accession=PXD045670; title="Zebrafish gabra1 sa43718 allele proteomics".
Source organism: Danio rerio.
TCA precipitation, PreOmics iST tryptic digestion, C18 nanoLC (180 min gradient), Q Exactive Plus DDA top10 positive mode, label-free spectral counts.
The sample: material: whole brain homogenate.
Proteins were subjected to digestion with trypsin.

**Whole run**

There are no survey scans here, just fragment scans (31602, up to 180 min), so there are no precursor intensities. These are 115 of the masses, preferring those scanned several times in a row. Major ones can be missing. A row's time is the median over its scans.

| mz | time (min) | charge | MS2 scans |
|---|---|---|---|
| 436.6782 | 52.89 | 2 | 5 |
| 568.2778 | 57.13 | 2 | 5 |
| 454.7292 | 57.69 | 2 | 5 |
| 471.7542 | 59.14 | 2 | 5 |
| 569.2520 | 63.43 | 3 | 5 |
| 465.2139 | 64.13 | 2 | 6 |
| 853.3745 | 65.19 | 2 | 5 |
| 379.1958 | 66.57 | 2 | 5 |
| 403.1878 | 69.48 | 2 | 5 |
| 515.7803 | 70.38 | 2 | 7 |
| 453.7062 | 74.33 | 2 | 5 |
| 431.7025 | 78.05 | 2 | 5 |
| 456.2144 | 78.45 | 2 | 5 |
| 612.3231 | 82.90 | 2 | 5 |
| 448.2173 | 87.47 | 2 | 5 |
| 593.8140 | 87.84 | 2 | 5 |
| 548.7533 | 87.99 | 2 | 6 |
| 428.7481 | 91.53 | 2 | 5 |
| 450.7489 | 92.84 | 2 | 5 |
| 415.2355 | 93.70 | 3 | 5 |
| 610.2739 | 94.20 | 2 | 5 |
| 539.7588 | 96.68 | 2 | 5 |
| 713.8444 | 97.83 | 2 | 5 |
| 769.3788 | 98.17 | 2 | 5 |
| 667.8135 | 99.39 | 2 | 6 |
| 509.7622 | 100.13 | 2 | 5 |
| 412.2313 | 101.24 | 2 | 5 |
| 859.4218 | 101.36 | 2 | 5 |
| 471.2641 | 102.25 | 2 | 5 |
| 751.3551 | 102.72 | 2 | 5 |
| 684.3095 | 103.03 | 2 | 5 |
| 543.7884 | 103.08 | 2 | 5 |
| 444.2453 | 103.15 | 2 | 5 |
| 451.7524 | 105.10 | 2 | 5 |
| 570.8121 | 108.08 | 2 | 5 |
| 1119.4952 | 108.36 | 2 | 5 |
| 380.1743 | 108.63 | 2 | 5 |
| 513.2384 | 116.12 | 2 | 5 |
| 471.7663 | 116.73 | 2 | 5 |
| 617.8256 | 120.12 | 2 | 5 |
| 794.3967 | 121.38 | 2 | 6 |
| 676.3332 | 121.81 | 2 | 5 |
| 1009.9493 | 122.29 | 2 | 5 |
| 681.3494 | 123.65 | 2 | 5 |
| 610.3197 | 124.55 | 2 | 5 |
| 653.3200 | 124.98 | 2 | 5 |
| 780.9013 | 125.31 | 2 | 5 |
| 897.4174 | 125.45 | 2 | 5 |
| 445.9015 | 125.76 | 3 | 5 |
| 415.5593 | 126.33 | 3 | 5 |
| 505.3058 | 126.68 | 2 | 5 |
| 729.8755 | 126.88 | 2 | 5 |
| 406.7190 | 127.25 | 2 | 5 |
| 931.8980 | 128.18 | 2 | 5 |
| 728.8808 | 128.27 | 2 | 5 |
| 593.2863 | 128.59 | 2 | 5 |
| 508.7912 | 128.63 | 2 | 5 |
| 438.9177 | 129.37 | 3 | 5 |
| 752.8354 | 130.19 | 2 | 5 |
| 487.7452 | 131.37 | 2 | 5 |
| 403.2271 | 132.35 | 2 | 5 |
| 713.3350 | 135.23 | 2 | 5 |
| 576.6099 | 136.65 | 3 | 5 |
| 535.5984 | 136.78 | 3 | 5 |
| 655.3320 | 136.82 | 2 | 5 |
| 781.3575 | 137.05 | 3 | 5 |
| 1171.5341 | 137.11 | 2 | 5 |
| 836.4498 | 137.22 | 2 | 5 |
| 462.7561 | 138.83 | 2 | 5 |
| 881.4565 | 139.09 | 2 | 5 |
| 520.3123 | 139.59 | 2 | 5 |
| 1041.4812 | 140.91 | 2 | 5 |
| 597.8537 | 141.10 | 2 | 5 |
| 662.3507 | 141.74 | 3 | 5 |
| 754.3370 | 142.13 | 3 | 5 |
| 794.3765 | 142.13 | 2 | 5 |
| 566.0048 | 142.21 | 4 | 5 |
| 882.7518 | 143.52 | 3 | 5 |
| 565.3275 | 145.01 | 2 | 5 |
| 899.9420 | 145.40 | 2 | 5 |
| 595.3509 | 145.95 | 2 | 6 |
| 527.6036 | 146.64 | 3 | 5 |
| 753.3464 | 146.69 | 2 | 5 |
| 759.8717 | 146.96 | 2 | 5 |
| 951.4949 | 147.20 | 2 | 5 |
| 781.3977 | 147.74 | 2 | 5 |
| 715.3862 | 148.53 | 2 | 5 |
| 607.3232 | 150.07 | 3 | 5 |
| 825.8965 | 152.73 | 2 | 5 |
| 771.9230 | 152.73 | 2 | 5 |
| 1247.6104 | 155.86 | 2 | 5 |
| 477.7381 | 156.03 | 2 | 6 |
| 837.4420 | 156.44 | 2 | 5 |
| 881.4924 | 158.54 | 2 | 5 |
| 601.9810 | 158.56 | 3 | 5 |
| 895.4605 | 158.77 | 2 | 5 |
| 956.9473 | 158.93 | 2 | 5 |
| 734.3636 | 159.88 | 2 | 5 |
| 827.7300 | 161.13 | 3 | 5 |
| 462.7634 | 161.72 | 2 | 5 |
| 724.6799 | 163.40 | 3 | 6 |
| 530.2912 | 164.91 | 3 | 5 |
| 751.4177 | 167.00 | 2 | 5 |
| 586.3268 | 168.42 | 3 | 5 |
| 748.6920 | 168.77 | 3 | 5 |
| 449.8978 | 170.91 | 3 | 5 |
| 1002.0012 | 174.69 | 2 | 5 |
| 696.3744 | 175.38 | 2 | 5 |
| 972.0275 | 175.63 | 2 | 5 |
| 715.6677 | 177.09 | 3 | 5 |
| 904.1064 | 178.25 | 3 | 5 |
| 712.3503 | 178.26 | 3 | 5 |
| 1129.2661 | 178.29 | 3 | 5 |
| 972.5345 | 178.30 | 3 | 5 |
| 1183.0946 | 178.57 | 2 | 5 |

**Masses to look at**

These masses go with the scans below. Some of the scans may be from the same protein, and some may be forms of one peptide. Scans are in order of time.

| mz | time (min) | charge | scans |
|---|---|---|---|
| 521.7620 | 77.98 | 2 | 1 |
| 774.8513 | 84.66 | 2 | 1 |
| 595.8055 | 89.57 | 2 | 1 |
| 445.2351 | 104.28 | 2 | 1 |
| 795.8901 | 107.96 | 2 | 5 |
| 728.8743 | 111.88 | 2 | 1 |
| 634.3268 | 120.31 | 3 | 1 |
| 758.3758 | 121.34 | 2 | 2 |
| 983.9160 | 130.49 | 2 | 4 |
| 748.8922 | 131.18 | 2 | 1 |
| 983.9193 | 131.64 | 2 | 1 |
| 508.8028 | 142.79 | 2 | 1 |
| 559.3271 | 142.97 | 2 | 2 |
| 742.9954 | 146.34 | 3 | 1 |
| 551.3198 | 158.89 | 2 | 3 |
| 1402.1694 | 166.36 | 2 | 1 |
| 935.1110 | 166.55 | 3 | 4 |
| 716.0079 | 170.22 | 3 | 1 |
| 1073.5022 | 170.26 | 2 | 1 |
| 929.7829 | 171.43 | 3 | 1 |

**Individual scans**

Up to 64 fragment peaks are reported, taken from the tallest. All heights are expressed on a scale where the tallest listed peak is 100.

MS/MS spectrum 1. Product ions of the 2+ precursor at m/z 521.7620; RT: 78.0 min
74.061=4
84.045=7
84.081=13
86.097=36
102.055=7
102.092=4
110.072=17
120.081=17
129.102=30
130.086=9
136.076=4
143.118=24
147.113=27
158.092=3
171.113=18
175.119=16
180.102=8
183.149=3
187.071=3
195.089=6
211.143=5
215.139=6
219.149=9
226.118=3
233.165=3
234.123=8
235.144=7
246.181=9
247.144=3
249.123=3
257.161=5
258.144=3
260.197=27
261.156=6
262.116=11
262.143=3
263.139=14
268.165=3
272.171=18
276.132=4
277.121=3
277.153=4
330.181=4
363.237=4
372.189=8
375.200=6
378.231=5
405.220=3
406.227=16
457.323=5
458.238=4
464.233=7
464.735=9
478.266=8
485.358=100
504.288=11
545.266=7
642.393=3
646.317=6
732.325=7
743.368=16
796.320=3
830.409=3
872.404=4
Ion assignments: 175.119 = y1 +R | 272.171 = y2 +P | 458.238 = y4 +GE | 545.266 = y5 +S | 646.317 = y6 +T | 743.368 = y7 +P | 372.189 = y7(2+) | 872.404 = y8 +E | 171.113 = b2 +AV | 158.092 = y1-NH3 | 143.118 = a2 | 74.061 = imm(T) | 84.045 = imm(E-H2O) | 102.055 = imm(E)
Putative IDs:
- AVEPTSGEPR, confident, 99%

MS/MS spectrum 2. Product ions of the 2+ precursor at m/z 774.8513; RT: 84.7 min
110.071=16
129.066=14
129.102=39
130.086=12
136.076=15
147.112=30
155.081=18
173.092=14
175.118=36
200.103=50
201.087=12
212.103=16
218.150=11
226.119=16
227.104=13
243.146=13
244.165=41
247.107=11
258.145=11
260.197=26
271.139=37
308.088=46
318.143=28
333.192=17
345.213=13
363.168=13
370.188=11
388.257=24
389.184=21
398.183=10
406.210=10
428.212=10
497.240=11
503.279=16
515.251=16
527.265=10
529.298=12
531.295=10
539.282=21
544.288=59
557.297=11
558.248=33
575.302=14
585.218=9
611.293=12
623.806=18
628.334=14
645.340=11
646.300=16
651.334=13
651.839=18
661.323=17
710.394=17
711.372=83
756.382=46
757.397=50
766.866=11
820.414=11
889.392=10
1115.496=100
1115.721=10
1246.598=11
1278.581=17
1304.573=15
Ion assignments: 147.112 = y1 +K | 531.295 = y4 +QQQ | 889.392 = y7 +NED | 1115.496 = y9 +PE | 558.248 = y9(2+) | 1278.581 = y10 +Y | 129.066 = b2 +GA | 200.103 = b3 +A | 271.139 = b4 +A | 129.102 = y1-H2O | 130.086 = y1-NH3 | 258.145 = y2-NH3 | 243.146 = a4 | 585.218 = int. PENED | 136.076 = imm(Y)
Putative IDs:
- GAAAYPENEDQQQK, confident, 99%

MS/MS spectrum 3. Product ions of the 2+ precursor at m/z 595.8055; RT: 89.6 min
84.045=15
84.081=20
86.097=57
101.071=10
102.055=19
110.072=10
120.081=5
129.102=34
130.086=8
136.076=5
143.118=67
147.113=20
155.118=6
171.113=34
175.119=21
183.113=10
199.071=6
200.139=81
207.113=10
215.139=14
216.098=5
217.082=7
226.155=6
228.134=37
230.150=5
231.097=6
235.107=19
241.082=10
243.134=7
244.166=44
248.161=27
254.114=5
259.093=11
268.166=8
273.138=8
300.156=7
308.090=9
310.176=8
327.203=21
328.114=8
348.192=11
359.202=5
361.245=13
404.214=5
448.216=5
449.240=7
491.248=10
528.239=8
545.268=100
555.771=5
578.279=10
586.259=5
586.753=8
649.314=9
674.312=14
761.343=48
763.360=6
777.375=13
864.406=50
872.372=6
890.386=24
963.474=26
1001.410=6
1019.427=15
Ion assignments: 147.113 = y1 +K | 404.214 = y3 +QE | 491.248 = y4 +S | 578.279 = y5 +S | 649.314 = y6 +A | 777.375 = y8 +GA | 864.406 = y9 +S | 963.474 = y10 +V | 228.134 = b2 +NL | 327.203 = b3 +V | 129.102 = y1-H2O | 130.086 = y1-NH3 | 310.176 = b3-NH3 | 200.139 = a2 | 216.098 = int. SGA | 84.045 = imm(E-H2O) | 84.081 = imm(K-NH3) | 86.097 = imm(L/I) | 101.071 = imm(Q) | 102.055 = imm(E)
Putative IDs:
- NLVSGAASSQEK, confident, 99%
Probable co-eluting peptide: GLEESEPGSER, charge 2, m/z 595.27; its peaks: 171.113 = b2 | 175.119 = y1 | 300.156 = b3 | 448.216 = y4 | 545.268 = y5 | 674.312 = y6 | 761.343 = y7 | 890.386 = y8 | 1019.427 = y9

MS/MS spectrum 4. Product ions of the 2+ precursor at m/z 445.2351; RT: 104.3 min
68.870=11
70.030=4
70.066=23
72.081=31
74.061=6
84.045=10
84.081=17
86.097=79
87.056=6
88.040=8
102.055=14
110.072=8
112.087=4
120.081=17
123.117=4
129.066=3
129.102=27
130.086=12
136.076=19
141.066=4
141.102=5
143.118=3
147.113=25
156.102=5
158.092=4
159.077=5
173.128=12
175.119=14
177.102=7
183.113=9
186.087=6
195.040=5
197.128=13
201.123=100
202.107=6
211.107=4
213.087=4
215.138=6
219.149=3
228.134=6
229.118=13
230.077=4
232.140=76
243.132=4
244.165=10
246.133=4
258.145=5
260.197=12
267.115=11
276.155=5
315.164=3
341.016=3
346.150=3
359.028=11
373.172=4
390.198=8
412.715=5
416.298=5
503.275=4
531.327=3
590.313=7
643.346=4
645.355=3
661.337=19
Ion assignments: 147.113 = y1 +K | 276.155 = y2 +E | 390.198 = y3 +N | 590.313 = y5 +SL | 229.118 = b2 +DI | 129.102 = y1-H2O | 130.086 = y1-NH3 | 258.145 = y2-H2O | 373.172 = y3-NH3 | 643.346 = y6-H2O | 211.107 = b2-H2O | 88.040 = a1 | 201.123 = a2 | 315.164 = int. SLN | 84.045 = imm(E-H2O) | 84.081 = imm(K-NH3) | 86.097 = imm(L/I) | 87.056 = imm(N) | 102.055 = imm(E)
Putative IDs:
- DIASLNEK, fairly confident, 90%

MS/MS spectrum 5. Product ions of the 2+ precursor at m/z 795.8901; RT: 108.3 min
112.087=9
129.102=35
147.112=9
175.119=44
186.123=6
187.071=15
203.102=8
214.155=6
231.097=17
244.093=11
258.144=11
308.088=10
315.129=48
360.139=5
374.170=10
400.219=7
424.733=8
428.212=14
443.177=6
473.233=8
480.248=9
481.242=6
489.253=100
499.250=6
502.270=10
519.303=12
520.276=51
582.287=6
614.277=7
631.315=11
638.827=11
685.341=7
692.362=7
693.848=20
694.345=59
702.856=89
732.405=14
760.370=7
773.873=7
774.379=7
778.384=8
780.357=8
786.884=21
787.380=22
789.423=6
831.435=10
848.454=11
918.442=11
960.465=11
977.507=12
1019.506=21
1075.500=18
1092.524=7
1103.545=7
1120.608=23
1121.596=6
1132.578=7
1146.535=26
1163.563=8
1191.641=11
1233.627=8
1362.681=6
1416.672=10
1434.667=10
Ion assignments: 175.119 = y1 +R | 519.303 = y4 +STR | 848.454 = y7 +SLE | 424.733 = y7(2+) | 977.507 = y8 +E | 489.253 = y8(2+) | 1092.524 = y9 +D | 1163.563 = y10 +A | 582.287 = y10(2+) | 638.827 = y11(2+) +L | 702.856 = y12(2+) +Q | 760.370 = y13(2+) +D | 187.071 = b2 +AD | 315.129 = b3 +Q | 428.212 = b4 +L | 499.250 = b5 +A | 614.277 = b6 +D | 502.270 = y4-NH3 | 631.315 = y5-NH3 | 831.435 = y7-NH3 | 960.465 = y8-NH3 | 480.248 = y8-H2O(2+) | 1075.500 = y9-NH3 | 1146.535 = y10-NH3 | 693.848 = y12-H2O(2+) | 694.345 = y12-NH3(2+) | 481.242 = b5-H2O | 400.219 = a4 | 786.884 = precursor-H2O(2+) | 787.380 = precursor-NH3(2+) | 244.093 = int. DQ | 112.087 = imm(R-NH3)
Putative IDs:
- ADQLADESLESTRR, confident, 99%

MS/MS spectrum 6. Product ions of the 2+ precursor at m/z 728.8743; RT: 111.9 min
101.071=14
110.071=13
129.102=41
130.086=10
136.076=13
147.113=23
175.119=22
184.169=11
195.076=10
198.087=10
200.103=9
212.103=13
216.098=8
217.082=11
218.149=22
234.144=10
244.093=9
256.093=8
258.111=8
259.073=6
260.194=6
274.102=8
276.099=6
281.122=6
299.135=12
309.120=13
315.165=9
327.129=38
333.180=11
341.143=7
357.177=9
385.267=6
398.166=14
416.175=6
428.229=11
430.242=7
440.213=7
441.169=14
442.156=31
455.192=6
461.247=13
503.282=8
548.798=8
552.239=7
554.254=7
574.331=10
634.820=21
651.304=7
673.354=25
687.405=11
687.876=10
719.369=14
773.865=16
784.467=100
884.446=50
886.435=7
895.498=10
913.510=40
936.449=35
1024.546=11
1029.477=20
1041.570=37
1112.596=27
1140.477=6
Ion assignments: 175.119 = y1 +R | 461.247 = y4 +QSA | 574.331 = y5 +I | 784.467 = y7 +PI | 913.510 = y8 +E | 1041.570 = y9 +Q | 1112.596 = y10 +A | 274.102 = b3 +EGS | 416.175 = b5 +AA | 895.498 = y8-H2O | 1024.546 = y9-NH3 | 256.093 = b3-H2O | 327.129 = b4-H2O | 398.166 = b5-H2O | 198.087 = int. GSA-H2O | 216.098 = int. GSA | 101.071 = imm(Q)
Putative IDs:
- EGSAAQEPIIQSAR, confident, 99%

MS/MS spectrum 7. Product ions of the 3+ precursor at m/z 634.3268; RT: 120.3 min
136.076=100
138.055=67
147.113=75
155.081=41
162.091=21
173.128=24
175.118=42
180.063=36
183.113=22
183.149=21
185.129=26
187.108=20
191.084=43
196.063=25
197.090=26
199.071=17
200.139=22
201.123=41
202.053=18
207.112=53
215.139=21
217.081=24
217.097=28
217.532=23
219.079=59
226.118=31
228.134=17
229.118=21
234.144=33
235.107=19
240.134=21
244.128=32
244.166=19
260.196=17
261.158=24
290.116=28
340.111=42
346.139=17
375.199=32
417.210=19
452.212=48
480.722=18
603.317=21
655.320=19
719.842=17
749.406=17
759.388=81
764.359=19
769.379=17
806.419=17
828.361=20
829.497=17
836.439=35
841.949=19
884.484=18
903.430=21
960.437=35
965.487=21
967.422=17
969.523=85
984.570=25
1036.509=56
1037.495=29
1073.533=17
Ion assignments: 147.113 = y1 +K | 759.388 = y7 | 969.523 = y9 +PL | 841.949 = y16(2+) | 219.079 = b2 +M[Oxidation]A | 290.116 = b3 +A | 155.081 = b2-CH4SO | 226.118 = b3-CH4SO | 191.084 = a2
Putative IDs:
- M[Oxidation]AASEGQLKPLPGESLEK, fairly confident, 90%

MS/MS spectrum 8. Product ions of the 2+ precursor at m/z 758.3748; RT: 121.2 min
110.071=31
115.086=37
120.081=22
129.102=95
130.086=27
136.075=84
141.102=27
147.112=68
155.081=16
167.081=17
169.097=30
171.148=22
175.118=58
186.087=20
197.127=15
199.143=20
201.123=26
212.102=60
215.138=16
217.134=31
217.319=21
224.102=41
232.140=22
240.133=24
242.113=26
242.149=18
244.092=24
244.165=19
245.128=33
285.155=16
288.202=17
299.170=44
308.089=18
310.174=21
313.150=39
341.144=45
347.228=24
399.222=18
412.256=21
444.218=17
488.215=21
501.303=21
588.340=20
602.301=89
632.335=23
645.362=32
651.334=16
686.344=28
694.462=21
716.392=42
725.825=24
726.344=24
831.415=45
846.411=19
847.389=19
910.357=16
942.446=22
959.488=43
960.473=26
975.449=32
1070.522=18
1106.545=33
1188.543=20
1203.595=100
Ion assignments: 147.112 = y1 +K | 347.228 = y3 +TV | 588.340 = y6 +PSG | 645.362 = y7 +G | 716.392 = y8 +A | 831.415 = y9 +D | 1106.545 = y11 +FQ | 1203.595 = y12 +P | 602.301 = y12(2+) | 686.344 = y14(2+) +PA | 242.113 = b3 +GSP | 313.150 = b4 +A | 129.102 = y1-H2O | 130.086 = y1-NH3 | 942.446 = y10-NH3 | 224.102 = b3-H2O | 285.155 = a4 | 244.092 = int. DAG | 341.144 = int. DAGP | 488.215 = int. PFQD | 120.081 = imm(F)
Putative IDs:
- GSPAPFQDAGPSGTVK, confident, 99%

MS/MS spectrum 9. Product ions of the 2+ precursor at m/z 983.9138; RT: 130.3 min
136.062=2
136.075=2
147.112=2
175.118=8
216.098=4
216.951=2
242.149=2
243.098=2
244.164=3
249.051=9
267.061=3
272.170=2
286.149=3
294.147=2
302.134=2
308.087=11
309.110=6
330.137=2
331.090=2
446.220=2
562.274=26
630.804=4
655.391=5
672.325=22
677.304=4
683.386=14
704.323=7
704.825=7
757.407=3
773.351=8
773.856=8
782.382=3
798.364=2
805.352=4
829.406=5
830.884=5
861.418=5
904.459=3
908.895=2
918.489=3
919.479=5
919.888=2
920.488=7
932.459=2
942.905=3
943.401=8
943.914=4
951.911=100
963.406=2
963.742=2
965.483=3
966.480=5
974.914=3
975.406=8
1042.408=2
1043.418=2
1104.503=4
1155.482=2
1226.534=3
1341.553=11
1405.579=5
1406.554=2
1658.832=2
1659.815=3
Ion assignments: 175.118 = y1 +R | 562.274 = y4 +MQQ | 677.304 = y5 +D | 861.418 = y7 +LA | 1104.503 = y9 +NE | 630.804 = y10(2+) +R | 704.323 = y11(2+) +M[Oxidation] | 805.352 = y13(2+) +SD | 243.098 = b2 +[Acetyl]-AE | 286.149 = y2-NH3 | 672.325 = y11-CH4SO(2+) | 773.351 = y13-CH4SO(2+) | 1042.408 = b9-CH4SO | 1155.482 = b10-CH4SO | 1341.553 = b12-CH4SO | 951.911 = precursor-CH4SO(2+) | 974.914 = precursor-H2O(2+) | 975.406 = precursor-NH3(2+) | 704.825 = y11(2+) M+1 | 773.856 = y13-CH4SO(2+) M+1 | 1043.418 = b9-CH4SO M+1
Putative IDs:
- [Acetyl]-AEDSDM[Oxidation]RNELADMQQR, confident, 99%

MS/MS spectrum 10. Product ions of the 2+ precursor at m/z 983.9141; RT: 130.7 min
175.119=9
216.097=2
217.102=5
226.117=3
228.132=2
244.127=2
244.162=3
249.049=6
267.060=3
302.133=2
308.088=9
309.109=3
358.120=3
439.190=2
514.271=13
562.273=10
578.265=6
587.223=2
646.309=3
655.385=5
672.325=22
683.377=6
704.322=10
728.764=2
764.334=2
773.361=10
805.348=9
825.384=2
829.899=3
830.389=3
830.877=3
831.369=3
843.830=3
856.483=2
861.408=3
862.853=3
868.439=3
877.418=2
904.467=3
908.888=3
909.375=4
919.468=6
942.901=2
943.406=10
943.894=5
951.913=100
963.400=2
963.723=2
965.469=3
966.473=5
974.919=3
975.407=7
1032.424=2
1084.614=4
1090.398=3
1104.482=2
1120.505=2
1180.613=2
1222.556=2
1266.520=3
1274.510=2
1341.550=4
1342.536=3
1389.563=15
Same precursor as scan 9 and at about the same time. A modification may sit on another residue here, which would move the fragments between the two sites. Recurring here: that scan's y1, y11(2+) and y13(2+).
Ion assignments: 175.119 = y1 +R | 578.265 = y4 +M[Oxidation]QQ | 764.334 = y6 +AD | 877.418 = y7 +L | 1120.505 = y9 +NE | 704.322 = y11(2+) +MR | 805.348 = y13(2+) +SD | 862.853 = y14(2+) +D | 358.120 = b3 +[Acetyl]-AED | 1090.398 = b9 | 1274.510 = b11 +LA | 1389.563 = b12 +D | 514.271 = y4-CH4SO | 672.325 = y11-CH4SO(2+) | 951.913 = precursor-CH4SO(2+) | 974.919 = precursor-H2O(2+) | 975.407 = precursor-NH3(2+)
Putative IDs:
- [Acetyl]-AEDSDMRNELADM[Oxidation]QQR, confident, 99%

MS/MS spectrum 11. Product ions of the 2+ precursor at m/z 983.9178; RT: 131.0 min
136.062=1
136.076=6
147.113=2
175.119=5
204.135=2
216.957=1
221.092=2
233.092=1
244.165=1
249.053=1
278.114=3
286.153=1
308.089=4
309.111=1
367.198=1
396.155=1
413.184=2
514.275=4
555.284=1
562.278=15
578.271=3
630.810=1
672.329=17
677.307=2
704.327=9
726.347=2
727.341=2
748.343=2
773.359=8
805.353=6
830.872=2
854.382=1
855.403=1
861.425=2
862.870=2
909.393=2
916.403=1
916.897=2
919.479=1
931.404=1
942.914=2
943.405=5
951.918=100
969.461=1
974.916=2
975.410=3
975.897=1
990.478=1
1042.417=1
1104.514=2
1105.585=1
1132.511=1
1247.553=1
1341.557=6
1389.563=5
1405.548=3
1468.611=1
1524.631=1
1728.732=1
Same precursor as scan 10 and at about the same time. A modification may sit on another residue here, which would move the fragments between the two sites. The peaks in common include that scan's y1, y11(2+), y13(2+) and y14(2+).
Ion assignments: 175.119 = y1 +R | 562.278 = y4 +MQQ | 677.307 = y5 +D | 748.343 = y6 +A | 861.425 = y7 +L | 990.478 = y8 +E | 1104.514 = y9 +N | 630.810 = y10(2+) +R | 704.327 = y11(2+) +M[Oxidation] | 805.353 = y13(2+) +SD | 862.870 = y14(2+) +D | 1405.548 = b12 | 286.153 = y2-NH3 | 672.329 = y11-CH4SO(2+) | 773.359 = y13-CH4SO(2+) | 830.872 = y14-CH4SO(2+) | 1341.557 = b12-CH4SO | 951.918 = precursor-CH4SO(2+) | 974.916 = precursor-H2O(2+) | 975.410 = precursor-NH3(2+)
Putative IDs:
- [Acetyl]-AEDSDM[Oxidation]RNELADMQQR, confident, 99%

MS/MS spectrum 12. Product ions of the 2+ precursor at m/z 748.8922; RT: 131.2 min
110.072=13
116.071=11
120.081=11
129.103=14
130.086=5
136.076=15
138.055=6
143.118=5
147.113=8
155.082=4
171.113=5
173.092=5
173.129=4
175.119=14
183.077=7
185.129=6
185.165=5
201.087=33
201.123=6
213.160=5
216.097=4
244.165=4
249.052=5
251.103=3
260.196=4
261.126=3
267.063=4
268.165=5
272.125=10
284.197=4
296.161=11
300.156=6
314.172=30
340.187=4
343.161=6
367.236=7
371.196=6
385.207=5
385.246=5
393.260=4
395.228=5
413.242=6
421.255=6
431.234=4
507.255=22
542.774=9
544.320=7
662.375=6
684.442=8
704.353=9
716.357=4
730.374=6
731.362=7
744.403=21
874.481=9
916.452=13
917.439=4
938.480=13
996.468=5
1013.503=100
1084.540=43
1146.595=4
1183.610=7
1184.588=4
Ion assignments: 175.119 = y1 +R | 431.234 = y3 +QQ | 544.320 = y4 +I | 744.403 = y6 +AE | 916.452 = y8 +GD | 1013.503 = y9 +P | 507.255 = y9(2+) | 1084.540 = y10 +A | 542.774 = y10(2+) | 1183.610 = y11 +V | 201.087 = b2 +EA | 314.172 = b3 +L | 413.242 = b4 +V | 996.468 = y9-NH3 | 183.077 = b2-H2O | 296.161 = b3-H2O | 395.228 = b4-H2O | 173.092 = a2 | 385.246 = a4 | 143.118 = int. VA-CO | 155.082 = int. PG | 171.113 = int. VA | 185.129 = int. AL | 185.165 = int. LV-CO | 213.160 = int. LV | 268.165 = int. VAP | 284.197 = int. ALV | 371.196 = int. EIQ
Putative IDs:
- EALVAPGDAEIQQR, confident, 99%

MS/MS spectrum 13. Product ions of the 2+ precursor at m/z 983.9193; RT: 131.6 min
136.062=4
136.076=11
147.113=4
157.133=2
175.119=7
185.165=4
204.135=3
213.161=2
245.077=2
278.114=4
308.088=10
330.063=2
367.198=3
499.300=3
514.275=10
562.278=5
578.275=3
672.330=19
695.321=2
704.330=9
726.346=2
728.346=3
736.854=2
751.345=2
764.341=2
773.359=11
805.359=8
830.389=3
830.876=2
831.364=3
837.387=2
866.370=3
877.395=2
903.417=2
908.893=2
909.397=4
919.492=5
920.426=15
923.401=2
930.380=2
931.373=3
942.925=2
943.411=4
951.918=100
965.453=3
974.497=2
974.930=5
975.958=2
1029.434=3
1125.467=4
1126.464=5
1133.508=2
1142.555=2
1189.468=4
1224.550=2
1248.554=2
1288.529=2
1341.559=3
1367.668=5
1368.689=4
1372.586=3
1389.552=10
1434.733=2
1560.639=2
Same precursor as scan 11. A modification may sit on another residue here, which would move the fragments between the two sites. Shared peaks include that scan's y1, y11(2+) and y13(2+).
Ion assignments: 175.119 = y1 +R | 578.275 = y4 +M[Oxidation]QQ | 764.341 = y6 +AD | 704.330 = y11(2+) | 805.359 = y13(2+) +SD | 1389.552 = b12 | 514.275 = y4-CH4SO | 672.330 = y11-CH4SO(2+) | 695.321 = y11-H2O(2+) | 773.359 = y13-CH4SO(2+) | 951.918 = precursor-CH4SO(2+)
Putative IDs:
- [Acetyl]-AEDSDMRNELADM[Oxidation]QQR, fairly confident, 90%

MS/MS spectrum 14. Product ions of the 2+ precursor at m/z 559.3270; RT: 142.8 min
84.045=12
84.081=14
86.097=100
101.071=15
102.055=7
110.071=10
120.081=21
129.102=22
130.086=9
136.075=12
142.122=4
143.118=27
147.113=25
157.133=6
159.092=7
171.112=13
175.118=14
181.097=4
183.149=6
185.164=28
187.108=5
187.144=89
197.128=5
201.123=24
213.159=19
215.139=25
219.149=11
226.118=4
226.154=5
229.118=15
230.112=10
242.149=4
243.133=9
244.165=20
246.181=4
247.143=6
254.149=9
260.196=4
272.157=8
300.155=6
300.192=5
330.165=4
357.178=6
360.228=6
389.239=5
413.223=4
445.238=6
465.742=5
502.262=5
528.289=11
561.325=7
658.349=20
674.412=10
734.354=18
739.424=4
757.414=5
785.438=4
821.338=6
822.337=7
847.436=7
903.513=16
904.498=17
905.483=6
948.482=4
Ion assignments: 147.113 = y1 +K | 246.181 = y2 +V | 561.325 = y5 +TDV | 674.412 = y6 +L | 903.513 = y8 +TQ | 215.139 = b2 +TI | 129.102 = y1-H2O | 130.086 = y1-NH3 | 272.157 = y5-H2O(2+) | 785.438 = y7-NH3 | 197.128 = b2-H2O | 187.144 = a2 | 330.165 = int. LTD | 84.045 = imm(Q-NH3) | 84.081 = imm(K-NH3) | 86.097 = imm(L/I) | 101.071 = imm(Q)
Putative IDs:
- TITQLTDVVK, confident, 98%

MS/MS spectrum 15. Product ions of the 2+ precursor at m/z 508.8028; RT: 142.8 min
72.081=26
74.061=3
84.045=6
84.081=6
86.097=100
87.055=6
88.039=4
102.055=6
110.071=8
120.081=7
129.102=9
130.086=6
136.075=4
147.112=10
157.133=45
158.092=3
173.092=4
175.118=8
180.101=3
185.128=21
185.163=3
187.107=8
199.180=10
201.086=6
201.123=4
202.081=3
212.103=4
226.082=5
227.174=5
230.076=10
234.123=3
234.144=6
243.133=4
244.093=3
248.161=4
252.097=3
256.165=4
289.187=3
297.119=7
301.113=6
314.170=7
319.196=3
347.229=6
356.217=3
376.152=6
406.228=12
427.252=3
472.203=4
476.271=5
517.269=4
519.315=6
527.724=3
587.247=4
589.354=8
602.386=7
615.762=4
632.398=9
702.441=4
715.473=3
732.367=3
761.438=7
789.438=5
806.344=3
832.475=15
Ion assignments: 147.112 = y1 +K | 248.161 = y2 +T | 319.196 = y3 +A | 406.228 = y4 +S | 519.315 = y5 +I | 632.398 = y6 +L | 761.438 = y7 +E | 832.475 = y8 +A | 185.128 = b2 +AL | 256.165 = b3 +A | 129.102 = y1-H2O | 130.086 = y1-NH3 | 157.133 = a2 | 173.092 = int. AT | 199.180 = int. LI-CO | 201.086 = int. AE | 201.123 = int. IS | 227.174 = int. LI | 243.133 = int. EL | 314.170 = int. LAE | 356.217 = int. ELI | 427.252 = int. LAEL | 74.061 = imm(T) | 84.045 = imm(E-H2O) | 84.081 = imm(K-NH3) | 86.097 = imm(L/I) | 102.055 = imm(E)
Putative IDs:
- ALAELISATK, confident, 99%

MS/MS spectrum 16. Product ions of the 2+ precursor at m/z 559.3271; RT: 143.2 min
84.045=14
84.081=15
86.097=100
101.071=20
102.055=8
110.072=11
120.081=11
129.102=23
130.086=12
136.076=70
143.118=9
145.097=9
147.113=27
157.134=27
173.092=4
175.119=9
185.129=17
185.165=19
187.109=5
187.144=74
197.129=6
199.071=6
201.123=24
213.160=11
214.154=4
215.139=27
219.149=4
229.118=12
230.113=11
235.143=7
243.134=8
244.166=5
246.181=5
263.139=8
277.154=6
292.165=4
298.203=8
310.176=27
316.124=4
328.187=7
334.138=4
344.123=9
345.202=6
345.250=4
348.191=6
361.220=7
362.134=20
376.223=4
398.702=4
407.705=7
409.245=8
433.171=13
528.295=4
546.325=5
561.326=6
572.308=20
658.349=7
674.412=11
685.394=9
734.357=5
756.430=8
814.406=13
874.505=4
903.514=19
Same precursor as scan 14 and at about the same time. Shared peaks include that scan's b2, y1, y2, y5, y6 and y8.
Ion assignments: 147.113 = y1 +K | 246.181 = y2 +V | 345.250 = y3 +V | 561.326 = y5 +TD | 674.412 = y6 +L | 903.514 = y8 +TQ | 215.139 = b2 +TI | 129.102 = y1-H2O | 130.086 = y1-NH3 | 197.129 = b2-H2O | 187.144 = a2 | 84.045 = imm(Q-NH3) | 84.081 = imm(K-NH3) | 86.097 = imm(L/I) | 101.071 = imm(Q)
Putative IDs:
- TITQLTDVVK, confident, 99%

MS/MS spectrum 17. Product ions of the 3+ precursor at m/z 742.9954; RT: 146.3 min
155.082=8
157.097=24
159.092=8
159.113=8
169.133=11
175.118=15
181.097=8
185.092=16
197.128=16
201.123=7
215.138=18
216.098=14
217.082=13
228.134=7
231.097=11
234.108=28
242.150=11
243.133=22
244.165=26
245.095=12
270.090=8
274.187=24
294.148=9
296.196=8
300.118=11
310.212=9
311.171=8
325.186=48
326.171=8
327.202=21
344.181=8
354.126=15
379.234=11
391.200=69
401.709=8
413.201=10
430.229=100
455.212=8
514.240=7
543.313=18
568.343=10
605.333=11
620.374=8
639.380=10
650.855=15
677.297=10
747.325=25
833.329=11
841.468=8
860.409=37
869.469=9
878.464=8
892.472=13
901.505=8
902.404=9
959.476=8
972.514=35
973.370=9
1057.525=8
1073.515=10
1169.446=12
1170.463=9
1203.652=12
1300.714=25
Ion assignments: 175.118 = y1 +R | 274.187 = y2 +V | 747.325 = y6 | 860.409 = y7 +L | 959.476 = y8 +V | 1073.515 = y9 +N | 833.329 = b7
Putative IDs:
- M[Oxidation]HGVDNYASYNVLDDQDVR, fairly confident, 90%

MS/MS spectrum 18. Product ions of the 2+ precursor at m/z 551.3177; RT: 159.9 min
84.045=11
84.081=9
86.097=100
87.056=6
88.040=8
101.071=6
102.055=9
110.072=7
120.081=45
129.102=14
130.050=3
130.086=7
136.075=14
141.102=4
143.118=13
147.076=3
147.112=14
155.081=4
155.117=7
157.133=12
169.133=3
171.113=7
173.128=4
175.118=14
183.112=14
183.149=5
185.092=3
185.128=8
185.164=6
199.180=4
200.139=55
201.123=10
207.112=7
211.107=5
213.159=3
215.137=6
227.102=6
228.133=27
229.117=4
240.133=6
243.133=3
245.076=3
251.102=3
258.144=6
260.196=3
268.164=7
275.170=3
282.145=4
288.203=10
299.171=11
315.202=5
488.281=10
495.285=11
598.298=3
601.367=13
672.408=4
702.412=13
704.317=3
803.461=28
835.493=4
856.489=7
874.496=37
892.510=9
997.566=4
Ion assignments: 175.118 = y1 +R | 288.203 = y2 +L | 488.281 = y4 +AE | 601.367 = y5 +L | 702.412 = y6 +T | 803.461 = y7 +T | 874.496 = y8 +A | 228.133 = b2 +NL | 299.171 = b3 +A | 856.489 = y8-H2O | 211.107 = b2-NH3 | 282.145 = b3-NH3 | 87.056 = a1 | 200.139 = a2 | 157.133 = int. LA-CO | 185.128 = int. LA | 215.137 = int. TL | 243.133 = int. EL | 84.045 = imm(E-H2O) | 86.097 = imm(L/I) | 102.055 = imm(E)
Putative IDs:
- NLATTLAELR, confident, 99%

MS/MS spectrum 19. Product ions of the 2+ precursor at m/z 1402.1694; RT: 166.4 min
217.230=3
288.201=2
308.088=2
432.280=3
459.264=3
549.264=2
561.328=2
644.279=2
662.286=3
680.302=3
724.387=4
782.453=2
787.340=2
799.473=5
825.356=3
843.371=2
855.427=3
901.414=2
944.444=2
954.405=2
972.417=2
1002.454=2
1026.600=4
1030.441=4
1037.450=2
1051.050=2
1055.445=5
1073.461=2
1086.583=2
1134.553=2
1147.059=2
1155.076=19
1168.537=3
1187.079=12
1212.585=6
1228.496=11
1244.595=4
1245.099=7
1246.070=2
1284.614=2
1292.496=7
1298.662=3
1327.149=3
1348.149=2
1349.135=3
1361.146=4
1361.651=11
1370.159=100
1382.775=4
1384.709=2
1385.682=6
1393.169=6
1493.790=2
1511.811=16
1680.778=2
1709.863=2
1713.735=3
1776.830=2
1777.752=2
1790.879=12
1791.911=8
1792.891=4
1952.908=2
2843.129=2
Ion assignments: 288.201 = y2 +LR | 459.264 = y4 +GN | 799.473 = y8 | 1026.600 = y10 +QV | 1382.775 = y13 +NLE | 1511.811 = y14 +E | 1187.079 = y21(2+) | 1244.595 = y22(2+) +D | 901.414 = b8 | 1030.441 = b9 +E | 1292.496 = b11 +M[Oxidation]D | 1777.752 = b15 | 782.453 = y8-NH3 | 1493.790 = y14-H2O | 1155.076 = y21-CH4SO(2+) | 1212.585 = y22-CH4SO(2+) | 1228.496 = b11-CH4SO | 1370.159 = precursor-CH4SO(2+) | 1393.169 = precursor-H2O(2+) | 1245.099 = y22(2+) M+1
Putative IDs:
- VTDDARENEM[Oxidation]DENLEQVGGIIGNLR, fairly confident, 90%

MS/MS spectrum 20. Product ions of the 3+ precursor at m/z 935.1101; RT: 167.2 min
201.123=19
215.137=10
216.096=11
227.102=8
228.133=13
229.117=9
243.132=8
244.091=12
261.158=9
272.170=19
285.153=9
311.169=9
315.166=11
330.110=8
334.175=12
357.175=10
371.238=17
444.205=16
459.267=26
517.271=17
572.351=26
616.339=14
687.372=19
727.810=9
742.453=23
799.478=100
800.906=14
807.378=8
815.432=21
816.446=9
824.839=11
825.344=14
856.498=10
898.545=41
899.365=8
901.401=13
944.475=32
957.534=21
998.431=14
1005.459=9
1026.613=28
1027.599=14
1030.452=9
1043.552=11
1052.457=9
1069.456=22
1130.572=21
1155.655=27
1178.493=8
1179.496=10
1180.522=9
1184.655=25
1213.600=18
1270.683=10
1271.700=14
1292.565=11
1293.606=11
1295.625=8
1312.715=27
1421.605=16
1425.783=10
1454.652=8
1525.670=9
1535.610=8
Same neutral mass as scan 19, in a different charge state. Shared peaks include that scan's b8, b9, y4, y8 and y10.
Ion assignments: 459.267 = y4 | 572.351 = y5 +I | 742.453 = y7 +GI | 799.478 = y8 +G | 898.545 = y9 +V | 1026.613 = y10 +Q | 1155.655 = y11 +E | 201.123 = b2 +VT | 901.401 = b8 | 1030.452 = b9 +E | 1535.610 = b13 | 824.839 = b14(2+) +L | 1293.606 = y23-NH3(2+) | 228.133 = int. GGI | 285.153 = int. QVG | 357.175 = int. ENL | 825.344 = b14(2+) M+1
Putative IDs:
- VTDDARENEM[Oxidation]DENLEQVGGIIGNLR, fairly confident, 90%

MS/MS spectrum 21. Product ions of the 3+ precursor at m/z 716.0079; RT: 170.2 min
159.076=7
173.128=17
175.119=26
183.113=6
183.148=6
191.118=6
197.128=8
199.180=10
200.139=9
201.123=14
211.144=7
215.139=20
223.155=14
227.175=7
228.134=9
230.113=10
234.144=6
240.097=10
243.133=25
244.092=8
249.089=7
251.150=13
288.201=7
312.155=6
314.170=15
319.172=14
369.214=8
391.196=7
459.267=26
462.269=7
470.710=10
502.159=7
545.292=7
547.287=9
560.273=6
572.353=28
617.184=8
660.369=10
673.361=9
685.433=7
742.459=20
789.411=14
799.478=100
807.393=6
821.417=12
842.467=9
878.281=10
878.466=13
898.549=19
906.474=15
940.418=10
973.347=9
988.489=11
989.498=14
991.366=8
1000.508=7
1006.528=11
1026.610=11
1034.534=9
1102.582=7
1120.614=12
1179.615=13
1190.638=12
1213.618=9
Relative to scan 20, this peptide measures about 657.31 Da lighter. Shared peaks include that scan's y4, y5, y7, y8, y9 and y10. Moved by the same mass: that scan's b8 to 244.092 (b2 here).
Ion assignments: 175.119 = y1 +R | 288.201 = y2 +L | 459.267 = y4 +GN | 572.353 = y5 +I | 685.433 = y6 +I | 742.459 = y7 +G | 799.478 = y8 +G | 898.549 = y9 +V | 1026.610 = y10 +Q | 244.092 = b2 +EN | 878.281 = b7 | 991.366 = b8 +L | 502.159 = b4-H2O | 617.184 = b5-H2O | 973.347 = b8-H2O | 228.134 = int. GGI
Putative IDs:
- ENEM[Oxidation]DENLEQVGGIIGNLR, confident, 99%

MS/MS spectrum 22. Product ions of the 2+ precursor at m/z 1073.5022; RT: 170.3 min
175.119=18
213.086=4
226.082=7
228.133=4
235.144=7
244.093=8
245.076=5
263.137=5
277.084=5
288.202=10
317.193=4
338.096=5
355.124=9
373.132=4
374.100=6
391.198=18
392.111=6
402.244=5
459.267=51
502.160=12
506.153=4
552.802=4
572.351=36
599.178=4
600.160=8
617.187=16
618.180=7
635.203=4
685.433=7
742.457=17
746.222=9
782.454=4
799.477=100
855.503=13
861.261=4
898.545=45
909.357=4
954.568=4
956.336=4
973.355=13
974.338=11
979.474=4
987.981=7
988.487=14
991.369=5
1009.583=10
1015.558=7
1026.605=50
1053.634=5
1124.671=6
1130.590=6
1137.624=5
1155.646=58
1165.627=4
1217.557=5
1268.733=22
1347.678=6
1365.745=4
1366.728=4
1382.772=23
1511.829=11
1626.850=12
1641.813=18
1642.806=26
The same neutral mass as scan 21, in a different charge state and at about the same time. Shared peaks include that scan's y2, y4, y5, y6, y7, y8, y9 and y10.
Ion assignments: 175.119 = y1 +R | 288.202 = y2 +L | 402.244 = y3 +N | 459.267 = y4 +G | 572.351 = y5 +I | 685.433 = y6 +I | 742.457 = y7 +G | 799.477 = y8 +G | 898.545 = y9 +V | 1026.605 = y10 +Q | 1155.646 = y11 +E | 1268.733 = y12 +L | 1382.772 = y13 +N | 1511.829 = y14 +E | 1626.850 = y15 +D | 244.093 = b2 +EN | 373.132 = b3 +E | 635.203 = b5 +M[Oxidation]D | 991.369 = b8 +ENL | 782.454 = y8-NH3 | 1009.583 = y10-NH3 | 1365.745 = y13-NH3 | 226.082 = b2-H2O | 355.124 = b3-H2O | 502.160 = b4-H2O | 617.187 = b5-H2O | 746.222 = b6-H2O | 861.261 = b7-NH3 | 973.355 = b8-H2O | 974.338 = b8-NH3 | 228.133 = int. NL | 245.076 = int. DE | 277.084 = int. EM[Oxidation] | 374.100 = int. EM[Oxidation]D-H2O | 392.111 = int. EM[Oxidation]D | 506.153 = int. NEM[Oxidation]D
Putative IDs:
- ENEM[Oxidation]DENLEQVGGIIGNLR, fairly confident, 90%

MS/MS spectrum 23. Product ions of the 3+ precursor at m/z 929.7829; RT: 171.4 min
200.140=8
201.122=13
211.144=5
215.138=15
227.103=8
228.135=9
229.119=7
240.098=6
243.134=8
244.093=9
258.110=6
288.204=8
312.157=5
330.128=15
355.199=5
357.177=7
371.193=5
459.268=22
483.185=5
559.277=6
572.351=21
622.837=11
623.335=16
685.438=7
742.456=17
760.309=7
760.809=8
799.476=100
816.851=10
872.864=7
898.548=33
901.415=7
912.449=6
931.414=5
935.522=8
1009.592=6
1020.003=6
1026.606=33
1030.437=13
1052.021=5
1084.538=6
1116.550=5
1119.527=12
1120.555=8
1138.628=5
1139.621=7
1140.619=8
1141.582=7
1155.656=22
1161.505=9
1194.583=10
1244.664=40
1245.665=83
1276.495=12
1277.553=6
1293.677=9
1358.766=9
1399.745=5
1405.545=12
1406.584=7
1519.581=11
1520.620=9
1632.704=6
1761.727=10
Relative to scan 20, the neutral mass is about 15.98 Da lighter. Shared peaks include that scan's b9, y4, y5, y7, y8, y9, y10 and y11. Moved by the same mass, divided by the ion's charge: that scan's b14(2+) to 816.851.
Ion assignments: 288.204 = y2 +LR | 459.268 = y4 +GN | 572.351 = y5 +I | 685.438 = y6 +I | 742.456 = y7 +G | 799.476 = y8 +G | 898.548 = y9 +V | 1026.606 = y10 +Q | 1155.656 = y11 +E | 201.122 = b2 +VT | 901.415 = b8 | 1030.437 = b9 +E | 1161.505 = b10 +M | 1276.495 = b11 +D | 1405.545 = b12 +E | 1519.581 = b13 +N | 760.309 = b13(2+) | 1632.704 = b14 +L | 816.851 = b14(2+) | 1761.727 = b15 +E | 1009.592 = y10-NH3 | 1138.628 = y11-NH3 | 872.864 = b15-NH3(2+) | 200.140 = int. NL-CO | 215.138 = int. LE-CO | 228.135 = int. NL | 240.098 = int. EQ-H2O | 243.134 = int. LE | 244.093 = int. EN | 258.110 = int. EQ | 357.177 = int. ENL | 371.193 = int. LEQ | 760.809 = b13(2+) M+1
Putative IDs:
- VTDDARENEMDENLEQVGGIIGNLR, confident, 99%

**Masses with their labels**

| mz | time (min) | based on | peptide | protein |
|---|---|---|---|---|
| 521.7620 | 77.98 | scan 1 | AVEPTSGEPR | tln2a |
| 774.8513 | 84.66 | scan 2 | GAAAYPENEDQQQK | tln2a |
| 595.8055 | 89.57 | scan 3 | NLVSGAASSQEK | tln2a |
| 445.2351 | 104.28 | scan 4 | DIASLNEK | - |
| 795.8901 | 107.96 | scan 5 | ADQLADESLESTRR | snap25a |
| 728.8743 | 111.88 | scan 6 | EGSAAQEPIIQSAR | tln2a |
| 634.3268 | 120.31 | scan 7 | M[Oxidation]AASEGQLKPLPGESLEK | tln2a |
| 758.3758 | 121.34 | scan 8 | GSPAPFQDAGPSGTVK | anxa1b |
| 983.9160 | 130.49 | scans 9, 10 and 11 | [Acetyl]-AEDSDM[Oxidation]RNELADMQQR | snap25a |
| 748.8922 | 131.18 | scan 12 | EALVAPGDAEIQQR | tln2a |
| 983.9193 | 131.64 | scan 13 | [Acetyl]-AEDSDMRNELADM[Oxidation]QQR | snap25a |
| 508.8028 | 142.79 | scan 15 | ALAELISATK | tln2a |
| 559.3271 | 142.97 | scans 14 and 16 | TITQLTDVVK | tln2a |
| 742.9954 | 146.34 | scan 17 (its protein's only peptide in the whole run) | M[Oxidation]HGVDNYASYNVLDDQDVR | glrx5 (rests on one peptide) |
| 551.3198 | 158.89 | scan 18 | NLATTLAELR | tln2a |
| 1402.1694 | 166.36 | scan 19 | VTDDARENEM[Oxidation]DENLEQVGGIIGNLR | snap25a |
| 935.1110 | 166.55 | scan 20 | VTDDARENEM[Oxidation]DENLEQVGGIIGNLR | snap25a |
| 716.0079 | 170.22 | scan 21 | ENEM[Oxidation]DENLEQVGGIIGNLR | snap25a |
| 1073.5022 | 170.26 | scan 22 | ENEM[Oxidation]DENLEQVGGIIGNLR | snap25a |
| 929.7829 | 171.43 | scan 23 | VTDDARENEMDENLEQVGGIIGNLR | snap25a |

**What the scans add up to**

- Scans 1, 2, 3, 6, 7, 12, 14, 15, 16 and 18: 9 peptides of Talin-2a isoform X1 (tln2a, A0AC58FZB3). These scans cover residues 628-637, 879-892, 1028-1037, 1071-1088, 1173-1186, 1593-1606, 2034-2045, 2056-2065 and 2092-2101 of its 2548 residues.
- Scans 5, 9, 10, 11, 13, 19, 20, 21, 22 and 23: 4 peptides of Synaptosomal-associated protein 25-A (snap25a, Q5TZ66). These scans cover residues 2-31 and 135-159 of its 204 residues.